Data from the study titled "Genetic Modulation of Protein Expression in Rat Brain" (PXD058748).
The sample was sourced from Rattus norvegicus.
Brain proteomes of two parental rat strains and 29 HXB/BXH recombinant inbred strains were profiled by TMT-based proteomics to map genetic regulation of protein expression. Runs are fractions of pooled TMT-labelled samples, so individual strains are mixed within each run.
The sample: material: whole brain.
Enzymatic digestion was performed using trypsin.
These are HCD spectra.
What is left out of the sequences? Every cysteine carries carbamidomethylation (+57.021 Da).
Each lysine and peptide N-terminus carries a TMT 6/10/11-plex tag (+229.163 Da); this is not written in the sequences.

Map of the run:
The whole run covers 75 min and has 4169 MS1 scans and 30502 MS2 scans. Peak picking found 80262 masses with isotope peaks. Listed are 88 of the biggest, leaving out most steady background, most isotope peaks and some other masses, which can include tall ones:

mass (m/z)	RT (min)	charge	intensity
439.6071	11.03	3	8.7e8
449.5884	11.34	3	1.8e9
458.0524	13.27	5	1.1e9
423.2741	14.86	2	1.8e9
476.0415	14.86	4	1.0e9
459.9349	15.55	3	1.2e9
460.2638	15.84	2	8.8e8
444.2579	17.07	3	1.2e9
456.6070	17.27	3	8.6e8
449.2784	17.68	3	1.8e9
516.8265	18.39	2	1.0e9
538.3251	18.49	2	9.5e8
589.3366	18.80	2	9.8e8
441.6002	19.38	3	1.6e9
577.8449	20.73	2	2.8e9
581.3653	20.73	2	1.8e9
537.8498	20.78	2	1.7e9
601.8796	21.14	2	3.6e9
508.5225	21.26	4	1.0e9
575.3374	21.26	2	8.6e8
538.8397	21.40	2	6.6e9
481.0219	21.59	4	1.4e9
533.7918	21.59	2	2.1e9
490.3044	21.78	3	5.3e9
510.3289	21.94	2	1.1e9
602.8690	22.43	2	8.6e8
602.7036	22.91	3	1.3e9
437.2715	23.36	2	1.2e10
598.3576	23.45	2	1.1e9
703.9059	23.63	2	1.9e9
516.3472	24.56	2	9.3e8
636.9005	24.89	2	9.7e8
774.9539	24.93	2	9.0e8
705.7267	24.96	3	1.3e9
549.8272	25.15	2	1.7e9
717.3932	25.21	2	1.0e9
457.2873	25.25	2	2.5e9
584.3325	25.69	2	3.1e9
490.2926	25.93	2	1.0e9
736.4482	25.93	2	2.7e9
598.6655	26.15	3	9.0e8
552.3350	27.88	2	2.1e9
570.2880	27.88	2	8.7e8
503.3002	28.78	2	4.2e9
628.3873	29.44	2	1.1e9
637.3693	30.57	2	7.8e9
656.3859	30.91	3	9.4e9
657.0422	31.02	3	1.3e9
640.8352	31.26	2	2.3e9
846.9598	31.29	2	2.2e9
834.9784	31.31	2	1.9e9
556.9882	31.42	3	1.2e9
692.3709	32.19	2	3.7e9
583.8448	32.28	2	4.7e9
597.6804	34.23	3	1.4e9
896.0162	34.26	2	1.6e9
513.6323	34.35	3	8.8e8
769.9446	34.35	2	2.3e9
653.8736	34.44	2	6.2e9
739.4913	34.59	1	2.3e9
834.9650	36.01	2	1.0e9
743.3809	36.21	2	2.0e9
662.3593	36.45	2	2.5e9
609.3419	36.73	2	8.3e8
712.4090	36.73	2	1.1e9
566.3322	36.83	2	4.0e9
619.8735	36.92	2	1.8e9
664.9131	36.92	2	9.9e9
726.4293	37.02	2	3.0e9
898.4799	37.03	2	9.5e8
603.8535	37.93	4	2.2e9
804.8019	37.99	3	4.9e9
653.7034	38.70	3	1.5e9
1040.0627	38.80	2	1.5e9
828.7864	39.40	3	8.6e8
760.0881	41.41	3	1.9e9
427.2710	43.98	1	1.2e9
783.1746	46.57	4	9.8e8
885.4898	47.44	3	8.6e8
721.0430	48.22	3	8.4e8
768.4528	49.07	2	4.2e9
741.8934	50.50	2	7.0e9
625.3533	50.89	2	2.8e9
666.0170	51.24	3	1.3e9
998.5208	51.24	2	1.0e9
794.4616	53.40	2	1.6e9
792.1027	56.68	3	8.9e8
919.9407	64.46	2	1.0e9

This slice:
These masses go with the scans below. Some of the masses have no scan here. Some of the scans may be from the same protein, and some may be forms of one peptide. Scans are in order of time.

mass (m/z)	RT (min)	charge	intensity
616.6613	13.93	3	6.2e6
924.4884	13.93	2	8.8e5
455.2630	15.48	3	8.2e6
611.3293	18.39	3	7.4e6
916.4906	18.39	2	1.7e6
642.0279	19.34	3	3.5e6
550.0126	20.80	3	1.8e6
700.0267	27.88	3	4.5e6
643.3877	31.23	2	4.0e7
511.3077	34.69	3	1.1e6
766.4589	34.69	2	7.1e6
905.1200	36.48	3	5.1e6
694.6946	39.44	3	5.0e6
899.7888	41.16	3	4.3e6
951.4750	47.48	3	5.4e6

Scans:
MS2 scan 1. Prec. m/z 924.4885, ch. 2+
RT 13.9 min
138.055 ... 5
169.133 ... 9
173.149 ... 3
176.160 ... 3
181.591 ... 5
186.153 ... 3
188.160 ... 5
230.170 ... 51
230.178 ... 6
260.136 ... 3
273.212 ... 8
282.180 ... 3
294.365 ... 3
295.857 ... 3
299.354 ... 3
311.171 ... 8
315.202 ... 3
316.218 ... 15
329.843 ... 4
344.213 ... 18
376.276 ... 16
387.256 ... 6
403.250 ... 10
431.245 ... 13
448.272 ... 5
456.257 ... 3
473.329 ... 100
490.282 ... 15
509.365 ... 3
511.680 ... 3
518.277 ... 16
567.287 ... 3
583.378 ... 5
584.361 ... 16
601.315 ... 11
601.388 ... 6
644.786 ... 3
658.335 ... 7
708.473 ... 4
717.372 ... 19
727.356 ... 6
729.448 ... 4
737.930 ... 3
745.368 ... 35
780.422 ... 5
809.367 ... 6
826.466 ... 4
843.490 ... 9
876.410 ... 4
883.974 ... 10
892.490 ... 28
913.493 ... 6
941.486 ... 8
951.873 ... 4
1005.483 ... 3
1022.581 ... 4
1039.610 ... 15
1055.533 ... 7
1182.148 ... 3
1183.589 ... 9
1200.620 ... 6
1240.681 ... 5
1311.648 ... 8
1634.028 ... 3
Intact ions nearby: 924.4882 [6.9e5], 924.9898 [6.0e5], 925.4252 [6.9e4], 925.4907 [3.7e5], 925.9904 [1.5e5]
Peak assignments: 376.276 y1, 473.329 y2, 601.388 y3, 729.448 y4, 843.490 y5, 1039.610 y7, 344.213 b1, 431.245 b2, 518.277 b3, 809.367 b6, 1005.483 b8, 583.378 y3-H2O, 584.361 y3-NH3, 826.466 y5-NH3, 1022.581 y7-NH3, 601.315 b4-CH4SO, 658.335 b5-CH4SO, 745.368 b6-CH4SO, 941.486 b8-CH4SO, 1055.533 b9-CH4SO, 1183.589 b10-CH4SO, 1311.648 b11-CH4SO, 316.218 a1, 403.250 a2, 490.282 a3, 892.490 prec-CH4SO 2+, 311.171 int PVN, 567.287 int PVNQQ, 230.170 tag ion
Candidate: NSSM[Oxidation]GSPVNQQPK
Reliability: 99%
Protein: Family with sequence similarity 219, member A (Fam219a, D4AAI7)

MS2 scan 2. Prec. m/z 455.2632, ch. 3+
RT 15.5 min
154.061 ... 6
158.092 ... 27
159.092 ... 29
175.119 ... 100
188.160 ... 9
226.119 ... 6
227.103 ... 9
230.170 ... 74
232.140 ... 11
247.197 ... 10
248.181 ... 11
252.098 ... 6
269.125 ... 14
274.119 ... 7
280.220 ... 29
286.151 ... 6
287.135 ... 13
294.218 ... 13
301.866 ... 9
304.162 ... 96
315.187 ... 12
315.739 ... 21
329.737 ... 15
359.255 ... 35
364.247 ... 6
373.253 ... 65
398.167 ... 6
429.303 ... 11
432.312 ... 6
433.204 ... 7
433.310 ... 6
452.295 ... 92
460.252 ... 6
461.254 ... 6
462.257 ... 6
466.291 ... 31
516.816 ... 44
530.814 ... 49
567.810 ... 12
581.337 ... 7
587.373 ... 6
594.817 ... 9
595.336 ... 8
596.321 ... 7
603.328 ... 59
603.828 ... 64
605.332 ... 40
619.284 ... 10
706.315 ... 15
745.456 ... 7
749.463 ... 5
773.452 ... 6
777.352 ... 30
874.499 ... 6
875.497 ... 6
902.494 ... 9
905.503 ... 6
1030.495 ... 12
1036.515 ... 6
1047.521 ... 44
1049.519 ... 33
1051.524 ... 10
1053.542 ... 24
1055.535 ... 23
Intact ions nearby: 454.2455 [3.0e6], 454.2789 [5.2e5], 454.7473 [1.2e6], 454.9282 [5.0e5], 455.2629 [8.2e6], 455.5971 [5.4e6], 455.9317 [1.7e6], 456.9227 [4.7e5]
Peak assignments: 175.119 y1, 304.162 y2, 433.204 y3, 619.284 y4, 706.315 y5, 777.352 y6, 294.218 b1 2+, 329.737 b2 2+, 373.253 b3 2+, 466.291 b4 2+, 530.814 b5 2+, 595.336 b6 2+, 158.092 y1-NH3, 286.151 y2-H2O, 287.135 y2-NH3, 364.247 b3-H2O 2+, 159.092 imm. W, 230.170 tag ion
Candidate: KASWEER
Reliability: 99%
Protein: Nucleoprotein TPR (Tpr, F1MA98)

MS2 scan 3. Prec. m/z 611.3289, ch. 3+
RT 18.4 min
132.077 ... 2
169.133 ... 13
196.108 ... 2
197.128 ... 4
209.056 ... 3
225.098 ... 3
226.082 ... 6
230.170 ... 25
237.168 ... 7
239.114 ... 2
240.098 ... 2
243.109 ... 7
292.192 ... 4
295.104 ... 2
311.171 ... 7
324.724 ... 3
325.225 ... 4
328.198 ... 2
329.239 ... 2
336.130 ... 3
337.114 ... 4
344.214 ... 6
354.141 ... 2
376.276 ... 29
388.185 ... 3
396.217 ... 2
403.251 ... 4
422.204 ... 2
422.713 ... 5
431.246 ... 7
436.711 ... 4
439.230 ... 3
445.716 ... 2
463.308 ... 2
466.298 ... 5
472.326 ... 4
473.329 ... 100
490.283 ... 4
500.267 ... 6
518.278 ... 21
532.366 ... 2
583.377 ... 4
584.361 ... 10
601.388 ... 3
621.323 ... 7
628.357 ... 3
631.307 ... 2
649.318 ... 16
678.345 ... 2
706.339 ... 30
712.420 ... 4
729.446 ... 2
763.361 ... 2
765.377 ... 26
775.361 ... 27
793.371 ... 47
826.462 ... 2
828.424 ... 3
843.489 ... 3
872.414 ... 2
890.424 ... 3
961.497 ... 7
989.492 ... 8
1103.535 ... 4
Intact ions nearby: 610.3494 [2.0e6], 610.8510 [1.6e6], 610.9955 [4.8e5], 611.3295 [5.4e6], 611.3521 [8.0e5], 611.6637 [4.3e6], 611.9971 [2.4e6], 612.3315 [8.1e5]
Relative to scan 1, the neutral mass is about 16.00 Da lighter. The peaks in common include scan 1's b1, b2, b3, y1, y2, y3, y4 and y5. Shifted by that mass: that scan's b6 to 793.371, b8 to 989.492.
Peak assignments: 376.276 y1, 473.329 y2, 237.168 y2 2+, 601.388 y3, 729.446 y4, 843.489 y5, 344.214 b1, 431.246 b2, 518.278 b3, 649.318 b4, 706.339 b5, 793.371 b6, 890.424 b7, 989.492 b8, 1103.535 b9, 583.377 y3-H2O, 584.361 y3-NH3, 712.420 y4-NH3, 826.462 y5-NH3, 500.267 b3-H2O, 631.307 b4-H2O, 775.361 b6-H2O, 872.414 b7-H2O, 403.251 a2, 490.283 a3, 621.323 a4, 678.345 a5, 765.377 a6, 961.497 a8, 169.133 int PV-CO, 197.128 int PV, 243.109 int NQ, 311.171 int PVN, 439.230 int PVNQ, 230.170 tag ion
Candidate: NSSMGSPVNQQPK
Reliability: 99%
Protein: Family with sequence similarity 219, member A (Fam219a, D4AAI7)

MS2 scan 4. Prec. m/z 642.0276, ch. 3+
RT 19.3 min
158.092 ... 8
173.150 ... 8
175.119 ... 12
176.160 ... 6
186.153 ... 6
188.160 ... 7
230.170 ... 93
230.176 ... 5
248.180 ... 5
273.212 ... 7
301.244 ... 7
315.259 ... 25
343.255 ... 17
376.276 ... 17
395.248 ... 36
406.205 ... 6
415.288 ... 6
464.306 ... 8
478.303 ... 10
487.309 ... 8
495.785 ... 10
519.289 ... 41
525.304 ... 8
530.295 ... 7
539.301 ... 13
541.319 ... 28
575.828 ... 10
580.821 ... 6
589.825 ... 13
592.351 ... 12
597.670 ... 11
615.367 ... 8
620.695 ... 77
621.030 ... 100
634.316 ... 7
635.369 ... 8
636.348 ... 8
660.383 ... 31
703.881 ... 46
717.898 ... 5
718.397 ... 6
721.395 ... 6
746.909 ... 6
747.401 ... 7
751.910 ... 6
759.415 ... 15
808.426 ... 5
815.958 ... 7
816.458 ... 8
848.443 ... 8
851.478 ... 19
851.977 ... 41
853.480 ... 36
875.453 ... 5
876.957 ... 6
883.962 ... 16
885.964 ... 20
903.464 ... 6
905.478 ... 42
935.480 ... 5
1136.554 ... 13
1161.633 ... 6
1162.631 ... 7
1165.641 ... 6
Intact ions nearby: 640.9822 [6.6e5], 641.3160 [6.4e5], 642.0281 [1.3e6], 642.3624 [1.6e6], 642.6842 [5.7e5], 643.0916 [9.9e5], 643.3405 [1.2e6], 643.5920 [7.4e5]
Peak assignments: 376.276 y1, 592.351 y3, 721.395 y4, 808.426 y5, 905.478 y6, 660.383 y8 2+, 717.898 y9 2+, 343.255 b1, 487.309 y2-H2O, 541.319 b3-CH4SO, 315.259 a1, 620.695 prec-CH4SO 3+, 636.348 prec-NH3 3+, 230.170 tag ion, 621.030 prec-CH4SO 3+ iso1, 718.397 y9 2+ iso1
Candidate: LM[Oxidation]DGKPSESEK
Reliability: 99%
Protein: Histone-lysine N-methyltransferase SMYD3 (Smyd3, Q4V8B9)

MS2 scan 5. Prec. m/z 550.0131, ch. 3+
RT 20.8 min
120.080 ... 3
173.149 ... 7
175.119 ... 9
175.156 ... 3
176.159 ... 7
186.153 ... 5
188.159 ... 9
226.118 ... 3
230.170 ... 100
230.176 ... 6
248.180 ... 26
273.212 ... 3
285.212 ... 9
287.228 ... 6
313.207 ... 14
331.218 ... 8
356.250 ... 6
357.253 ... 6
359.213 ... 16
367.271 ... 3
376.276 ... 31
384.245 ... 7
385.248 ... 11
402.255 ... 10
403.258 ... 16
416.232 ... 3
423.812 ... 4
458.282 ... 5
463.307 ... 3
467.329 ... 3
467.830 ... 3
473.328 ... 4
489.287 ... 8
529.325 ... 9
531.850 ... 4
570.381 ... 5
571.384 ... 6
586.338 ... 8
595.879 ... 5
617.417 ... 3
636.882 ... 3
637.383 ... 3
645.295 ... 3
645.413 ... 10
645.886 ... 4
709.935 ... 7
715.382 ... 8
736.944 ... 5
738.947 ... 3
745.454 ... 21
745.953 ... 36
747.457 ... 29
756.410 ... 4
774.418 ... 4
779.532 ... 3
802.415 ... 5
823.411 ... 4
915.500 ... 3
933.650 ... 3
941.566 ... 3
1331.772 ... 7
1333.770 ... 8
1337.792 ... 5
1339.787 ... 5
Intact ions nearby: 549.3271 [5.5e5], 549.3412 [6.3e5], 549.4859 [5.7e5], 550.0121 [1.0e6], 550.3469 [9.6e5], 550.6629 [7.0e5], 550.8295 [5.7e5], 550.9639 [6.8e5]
Peak assignments: 376.276 y1, 367.271 y2 2+, 423.812 y3 2+, 933.650 y4, 467.329 y4 2+, 531.850 y5 2+, 595.879 y6 2+, 645.413 y7 2+, 359.213 b1, 458.282 b2, 586.338 b3, 715.382 b4, 802.415 b5, 915.500 b6, 636.882 b7 2+, 331.218 a1, 774.418 a5, 230.170 tag ion, 467.830 y4 2+ iso1, 637.383 b7 2+ iso1
Candidate: EVQESLKK
Reliability: 99%
Protein: Histone-lysine N-methyltransferase SMYD3 (Smyd3, Q4V8B9)

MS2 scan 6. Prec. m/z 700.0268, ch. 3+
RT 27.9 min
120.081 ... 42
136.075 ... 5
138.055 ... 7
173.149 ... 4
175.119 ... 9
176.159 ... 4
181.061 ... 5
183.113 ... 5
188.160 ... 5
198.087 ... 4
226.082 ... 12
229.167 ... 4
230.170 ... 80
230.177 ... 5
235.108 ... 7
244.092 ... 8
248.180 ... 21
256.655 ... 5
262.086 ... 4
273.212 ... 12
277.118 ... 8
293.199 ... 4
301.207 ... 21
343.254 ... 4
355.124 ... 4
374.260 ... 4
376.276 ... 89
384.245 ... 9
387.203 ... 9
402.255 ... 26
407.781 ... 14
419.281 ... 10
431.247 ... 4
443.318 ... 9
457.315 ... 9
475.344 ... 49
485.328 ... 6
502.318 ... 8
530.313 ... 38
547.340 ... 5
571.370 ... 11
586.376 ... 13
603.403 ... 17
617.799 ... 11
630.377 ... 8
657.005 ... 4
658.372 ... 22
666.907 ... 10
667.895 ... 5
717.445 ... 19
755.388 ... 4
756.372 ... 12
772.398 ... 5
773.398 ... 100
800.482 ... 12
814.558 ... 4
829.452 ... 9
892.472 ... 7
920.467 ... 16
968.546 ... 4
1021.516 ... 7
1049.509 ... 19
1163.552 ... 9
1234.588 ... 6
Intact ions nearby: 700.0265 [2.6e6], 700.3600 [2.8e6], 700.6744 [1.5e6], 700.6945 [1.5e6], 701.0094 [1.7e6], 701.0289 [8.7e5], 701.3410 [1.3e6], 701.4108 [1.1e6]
Peak assignments: 376.276 y1, 475.344 y2, 603.403 y3, 717.445 y4, 301.207 b1, 402.255 b2, 530.313 b3, 658.372 b4, 773.398 b5, 920.467 b6, 1049.509 b7, 1163.552 b8, 1234.588 b9, 586.376 y3-NH3, 800.482 y5-CH4SO, 384.245 b2-H2O, 755.388 b5-H2O, 756.372 b5-NH3, 273.212 a1, 374.260 a2, 502.318 a3, 630.377 a4, 892.472 a6, 1021.516 a7, 244.092 int QD, 262.086 int M[Oxidation]N, 277.118 int FE, 120.081 imm. F, 230.170 tag ion
Candidate: ATQQDFENAM[Oxidation]NQVK
Reliability: 99%
Protein: Enoyl-CoA delta isomerase 2 (Eci2, Q5XIC0)

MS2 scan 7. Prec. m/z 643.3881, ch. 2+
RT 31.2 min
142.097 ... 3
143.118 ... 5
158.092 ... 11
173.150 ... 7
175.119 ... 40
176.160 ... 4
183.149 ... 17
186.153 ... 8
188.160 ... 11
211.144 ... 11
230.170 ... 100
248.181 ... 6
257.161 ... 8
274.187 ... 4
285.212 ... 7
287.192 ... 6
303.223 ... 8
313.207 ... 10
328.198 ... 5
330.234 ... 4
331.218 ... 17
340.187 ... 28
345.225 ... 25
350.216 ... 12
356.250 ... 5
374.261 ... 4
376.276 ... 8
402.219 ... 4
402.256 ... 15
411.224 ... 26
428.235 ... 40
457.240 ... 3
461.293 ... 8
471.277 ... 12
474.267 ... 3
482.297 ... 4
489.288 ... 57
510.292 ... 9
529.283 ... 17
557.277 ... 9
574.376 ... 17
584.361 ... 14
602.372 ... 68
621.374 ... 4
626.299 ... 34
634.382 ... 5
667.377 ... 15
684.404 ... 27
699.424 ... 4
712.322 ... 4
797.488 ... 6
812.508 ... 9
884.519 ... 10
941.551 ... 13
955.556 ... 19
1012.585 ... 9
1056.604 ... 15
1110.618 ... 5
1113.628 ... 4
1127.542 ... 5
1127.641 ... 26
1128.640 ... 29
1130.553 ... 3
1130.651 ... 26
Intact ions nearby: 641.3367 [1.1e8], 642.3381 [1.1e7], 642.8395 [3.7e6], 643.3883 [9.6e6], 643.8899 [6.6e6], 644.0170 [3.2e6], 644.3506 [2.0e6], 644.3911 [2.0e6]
Peak assignments: 175.119 y1, 274.187 y2, 345.225 y3, 474.267 y4, 684.404 y6, 797.488 y7, 884.519 y8, 955.556 y9, 331.218 b1, 402.256 b2, 489.288 b3, 602.372 b4, 699.424 b5, 812.508 b6, 941.551 b7, 1012.585 b8, 158.092 y1-NH3, 257.161 y2-NH3, 328.198 y3-NH3, 457.240 y4-NH3, 667.377 y6-NH3, 471.277 b3-H2O, 584.361 b4-H2O, 303.223 a1, 374.261 a2, 461.293 a3, 574.376 a4, 634.382 prec-H2O 2+, 183.149 int IP-CO, 211.144 int IP, 340.187 int PLE, 411.224 int PLEA, 510.292 int PLEAV, 230.170 tag ion
Candidate: TASIPLEAVR
Reliability: 99%
Protein: Large ribosomal subunit protein mL38 (Mrpl38, Q5PQN9)

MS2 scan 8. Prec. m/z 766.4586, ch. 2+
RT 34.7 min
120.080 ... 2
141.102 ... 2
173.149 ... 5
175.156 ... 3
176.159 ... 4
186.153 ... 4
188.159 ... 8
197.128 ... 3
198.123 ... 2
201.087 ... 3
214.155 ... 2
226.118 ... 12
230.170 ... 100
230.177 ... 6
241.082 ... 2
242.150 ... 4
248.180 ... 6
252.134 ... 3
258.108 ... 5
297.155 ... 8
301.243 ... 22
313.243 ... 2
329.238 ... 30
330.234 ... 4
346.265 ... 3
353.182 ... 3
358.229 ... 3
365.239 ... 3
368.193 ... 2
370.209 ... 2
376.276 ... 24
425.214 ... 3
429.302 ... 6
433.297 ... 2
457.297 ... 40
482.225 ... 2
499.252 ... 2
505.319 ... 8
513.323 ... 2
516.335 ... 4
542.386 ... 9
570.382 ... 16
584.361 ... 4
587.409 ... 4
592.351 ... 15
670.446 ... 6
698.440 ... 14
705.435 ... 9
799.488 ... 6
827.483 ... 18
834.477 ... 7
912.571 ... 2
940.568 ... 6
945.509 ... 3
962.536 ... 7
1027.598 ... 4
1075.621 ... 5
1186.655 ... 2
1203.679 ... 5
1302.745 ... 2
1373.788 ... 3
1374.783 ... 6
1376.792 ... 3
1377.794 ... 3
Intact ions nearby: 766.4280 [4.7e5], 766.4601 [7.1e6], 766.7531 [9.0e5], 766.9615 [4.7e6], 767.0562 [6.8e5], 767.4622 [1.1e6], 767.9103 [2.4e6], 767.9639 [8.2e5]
Peak assignments: 376.276 y1, 505.319 y2, 592.351 y3, 705.435 y4, 834.477 y5, 962.536 y6, 1075.621 y7, 1203.679 y8, 329.238 b1, 457.297 b2, 570.382 b3, 698.440 b4, 827.483 b5, 940.568 b6, 1027.598 b7, 945.509 y6-NH3, 1186.655 y8-NH3, 301.243 a1, 429.302 a2, 542.386 a3, 670.446 a4, 799.488 a5, 912.571 a6, 214.155 int QL-CO, 242.150 int QL, 258.108 int QE, 370.209 int QLQ, 499.252 int QLQE, 230.170 tag ion
Candidate: VQLQELSEK
Reliability: 99%
Protein: Optineurin (Optn, Q8R5M4)

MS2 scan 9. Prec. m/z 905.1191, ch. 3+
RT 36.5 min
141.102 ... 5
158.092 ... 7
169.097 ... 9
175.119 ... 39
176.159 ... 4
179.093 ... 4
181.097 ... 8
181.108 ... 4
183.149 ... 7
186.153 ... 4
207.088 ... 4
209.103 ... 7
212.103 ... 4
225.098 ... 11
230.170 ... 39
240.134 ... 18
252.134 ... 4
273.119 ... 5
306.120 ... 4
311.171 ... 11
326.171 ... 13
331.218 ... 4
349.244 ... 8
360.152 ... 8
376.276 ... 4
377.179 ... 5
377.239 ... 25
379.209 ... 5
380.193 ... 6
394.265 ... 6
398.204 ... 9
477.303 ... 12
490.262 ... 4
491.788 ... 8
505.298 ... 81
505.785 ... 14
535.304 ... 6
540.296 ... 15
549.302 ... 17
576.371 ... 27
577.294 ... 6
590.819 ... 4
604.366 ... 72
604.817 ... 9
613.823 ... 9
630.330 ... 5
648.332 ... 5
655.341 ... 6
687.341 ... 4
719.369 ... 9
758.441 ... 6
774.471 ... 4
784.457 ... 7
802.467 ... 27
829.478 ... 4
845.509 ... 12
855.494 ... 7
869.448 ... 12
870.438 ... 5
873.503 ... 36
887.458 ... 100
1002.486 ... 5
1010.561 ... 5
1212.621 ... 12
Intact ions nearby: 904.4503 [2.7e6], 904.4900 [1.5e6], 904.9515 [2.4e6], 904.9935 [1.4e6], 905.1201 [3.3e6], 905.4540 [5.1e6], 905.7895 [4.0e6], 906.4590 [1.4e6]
Peak assignments: 175.119 y1, 377.179 y3, 490.262 y4, 577.294 y5, 648.332 y6, 719.369 y7, 887.458 y9, 1002.486 y10, 1212.621 y12, 377.239 b1, 505.298 b2, 604.366 b3, 802.467 b5, 873.503 b6, 1010.561 b7, 505.785 b7 2+, 549.302 b8 2+, 613.823 b9 2+, 687.341 b10 2+, 158.092 y1-NH3, 273.119 y2-NH3, 360.152 y3-NH3, 869.448 y9-H2O, 870.438 y9-NH3, 784.457 b5-H2O, 855.494 b6-H2O, 540.296 b8-H2O 2+, 604.817 b9-H2O 2+, 349.244 a1, 477.303 a2, 576.371 a3, 774.471 a5, 845.509 a6, 141.102 int PA-CO, 169.097 int PA, 181.108 int AH-CO, 207.088 int HS-H2O, 209.103 int AH, 225.098 int HS, 240.134 int PAA, 311.171 int PAAA, 326.171 int PLD, 398.204 int PAAAS, 230.170 tag ion
Candidate: FQVPTAHSEM[Oxidation]QPLDPAAASISDR
Reliability: 99%
Protein: Family with sequence similarity 219, member A (Fam219a, D4AAI7)

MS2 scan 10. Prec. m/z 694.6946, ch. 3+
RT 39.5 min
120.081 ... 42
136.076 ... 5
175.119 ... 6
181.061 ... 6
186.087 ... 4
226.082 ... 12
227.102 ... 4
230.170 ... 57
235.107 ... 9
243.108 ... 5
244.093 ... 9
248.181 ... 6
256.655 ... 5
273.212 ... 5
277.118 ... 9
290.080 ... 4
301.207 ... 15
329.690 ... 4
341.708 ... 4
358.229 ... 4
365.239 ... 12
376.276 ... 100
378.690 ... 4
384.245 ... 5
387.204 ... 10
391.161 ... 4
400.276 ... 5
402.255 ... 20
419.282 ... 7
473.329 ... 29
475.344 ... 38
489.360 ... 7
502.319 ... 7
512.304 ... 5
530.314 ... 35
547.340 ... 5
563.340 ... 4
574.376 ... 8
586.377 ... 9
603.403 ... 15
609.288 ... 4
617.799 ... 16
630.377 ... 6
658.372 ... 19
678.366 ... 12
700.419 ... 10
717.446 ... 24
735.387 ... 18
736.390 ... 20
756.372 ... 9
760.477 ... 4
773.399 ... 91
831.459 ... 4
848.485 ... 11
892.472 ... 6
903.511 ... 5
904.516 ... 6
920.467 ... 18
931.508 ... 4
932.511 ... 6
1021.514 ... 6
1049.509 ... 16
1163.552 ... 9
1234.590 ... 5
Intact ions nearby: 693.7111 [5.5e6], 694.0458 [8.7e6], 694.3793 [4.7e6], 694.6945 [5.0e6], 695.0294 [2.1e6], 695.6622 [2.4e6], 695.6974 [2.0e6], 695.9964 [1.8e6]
Compared with scan 6, the neutral mass is about 16.00 Da lighter. Shared peaks include that scan's b6, b7, b8, b9, y1, y2, y3 and y4.
Peak assignments: 376.276 y1, 475.344 y2, 603.403 y3, 717.446 y4, 848.485 y5, 301.207 b1, 402.255 b2, 530.314 b3, 658.372 b4, 773.399 b5, 920.467 b6, 1049.509 b7, 1163.552 b8, 1234.590 b9, 586.377 y3-NH3, 700.419 y4-NH3, 831.459 y5-NH3, 384.245 b2-H2O, 512.304 b3-H2O, 756.372 b5-NH3, 273.212 a1, 502.319 a3, 630.377 a4, 892.472 a6, 1021.514 a7, 186.087 int NA, 243.108 int NQ, 244.093 int QD, 277.118 int FE, 391.161 int QDF, 120.081 imm. F, 230.170 tag ion
Candidate: ATQQDFENAMNQVK
Reliability: 99%
Protein: Enoyl-CoA delta isomerase 2 (Eci2, Q5XIC0)

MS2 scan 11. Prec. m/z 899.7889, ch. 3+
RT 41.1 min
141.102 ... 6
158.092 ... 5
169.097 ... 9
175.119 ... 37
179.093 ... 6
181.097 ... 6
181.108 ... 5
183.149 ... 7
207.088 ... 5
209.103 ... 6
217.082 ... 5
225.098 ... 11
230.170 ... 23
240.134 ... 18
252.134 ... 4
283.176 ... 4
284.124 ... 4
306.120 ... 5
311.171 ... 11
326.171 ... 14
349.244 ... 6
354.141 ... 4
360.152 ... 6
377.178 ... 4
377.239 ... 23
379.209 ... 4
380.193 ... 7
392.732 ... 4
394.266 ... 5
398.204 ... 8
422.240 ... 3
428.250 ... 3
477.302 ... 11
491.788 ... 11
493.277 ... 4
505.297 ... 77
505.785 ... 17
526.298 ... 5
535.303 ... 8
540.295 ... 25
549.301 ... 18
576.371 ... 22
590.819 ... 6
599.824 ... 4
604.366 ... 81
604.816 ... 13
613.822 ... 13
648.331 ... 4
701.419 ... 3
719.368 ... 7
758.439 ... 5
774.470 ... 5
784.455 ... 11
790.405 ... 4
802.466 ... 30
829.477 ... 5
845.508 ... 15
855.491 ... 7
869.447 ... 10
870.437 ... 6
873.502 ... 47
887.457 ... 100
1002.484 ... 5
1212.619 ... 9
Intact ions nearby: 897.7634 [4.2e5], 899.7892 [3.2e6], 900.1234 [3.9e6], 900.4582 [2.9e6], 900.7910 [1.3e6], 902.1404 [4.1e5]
Relative to scan 9, this peptide measures about 15.99 Da lighter. Recurring here: that scan's b9 2+, y1, y3, y6, y7, y9, y10 and y12.
Peak assignments: 175.119 y1, 377.178 y3, 648.331 y6, 719.368 y7, 790.405 y8, 887.457 y9, 1002.484 y10, 1212.619 y12, 377.239 b1, 505.297 b2, 604.366 b3, 701.419 b4, 802.466 b5, 873.502 b6, 505.785 b7 2+, 549.301 b8 2+, 613.822 b9 2+, 158.092 y1-NH3, 360.152 y3-NH3, 869.447 y9-H2O, 870.437 y9-NH3, 784.455 b5-H2O, 855.491 b6-H2O, 540.295 b8-H2O 2+, 604.816 b9-H2O 2+, 349.244 a1, 477.302 a2, 576.371 a3, 774.470 a5, 845.508 a6, 141.102 int PA-CO, 169.097 int PA, 181.108 int AH-CO, 207.088 int HS-H2O, 209.103 int AH, 217.082 int SE, 225.098 int HS, 240.134 int PAA, 284.124 int DPA, 311.171 int PAAA, 326.171 int PLD, 354.141 int HSE, 398.204 int PAAAS, 230.170 tag ion
Candidate: FQVPTAHSEMQPLDPAAASISDR
Reliability: 99%
Protein: Family with sequence similarity 219, member A (Fam219a, D4AAI7)

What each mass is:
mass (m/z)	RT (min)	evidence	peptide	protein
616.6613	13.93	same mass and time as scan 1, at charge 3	NSSM[Oxidation]GSPVNQQPK	Fam219a
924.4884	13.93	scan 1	NSSM[Oxidation]GSPVNQQPK	Fam219a
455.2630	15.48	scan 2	KASWEER	Tpr
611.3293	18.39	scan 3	NSSMGSPVNQQPK	Fam219a
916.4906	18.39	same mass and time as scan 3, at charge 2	NSSMGSPVNQQPK	Fam219a
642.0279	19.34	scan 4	LM[Oxidation]DGKPSESEK	Smyd3
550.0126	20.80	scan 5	EVQESLKK	Smyd3
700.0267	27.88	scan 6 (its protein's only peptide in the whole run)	ATQQDFENAM[Oxidation]NQVK	Eci2 (rests on one peptide)
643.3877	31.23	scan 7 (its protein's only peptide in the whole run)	TASIPLEAVR	Mrpl38 (rests on one peptide)
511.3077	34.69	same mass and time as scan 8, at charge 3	VQLQELSEK	Optn
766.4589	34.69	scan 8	VQLQELSEK	Optn
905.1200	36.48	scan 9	FQVPTAHSEM[Oxidation]QPLDPAAASISDR	Fam219a
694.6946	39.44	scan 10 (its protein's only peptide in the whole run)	ATQQDFENAMNQVK	Eci2 (rests on one peptide)
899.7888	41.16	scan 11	FQVPTAHSEMQPLDPAAASISDR	Fam219a
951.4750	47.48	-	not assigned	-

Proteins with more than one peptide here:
- Scans 1, 3, 9 and 11: 2 peptides of Family with sequence similarity 219, member A (Fam219a, D4AAI7). These scans cover residues 8-30 and 67-79 of its 185 residues.
- Scans 4 and 5: 2 peptides of Histone-lysine N-methyltransferase SMYD3 (Smyd3, Q4V8B9). These scans cover residues 112-122 and 285-292 of its 428 residues.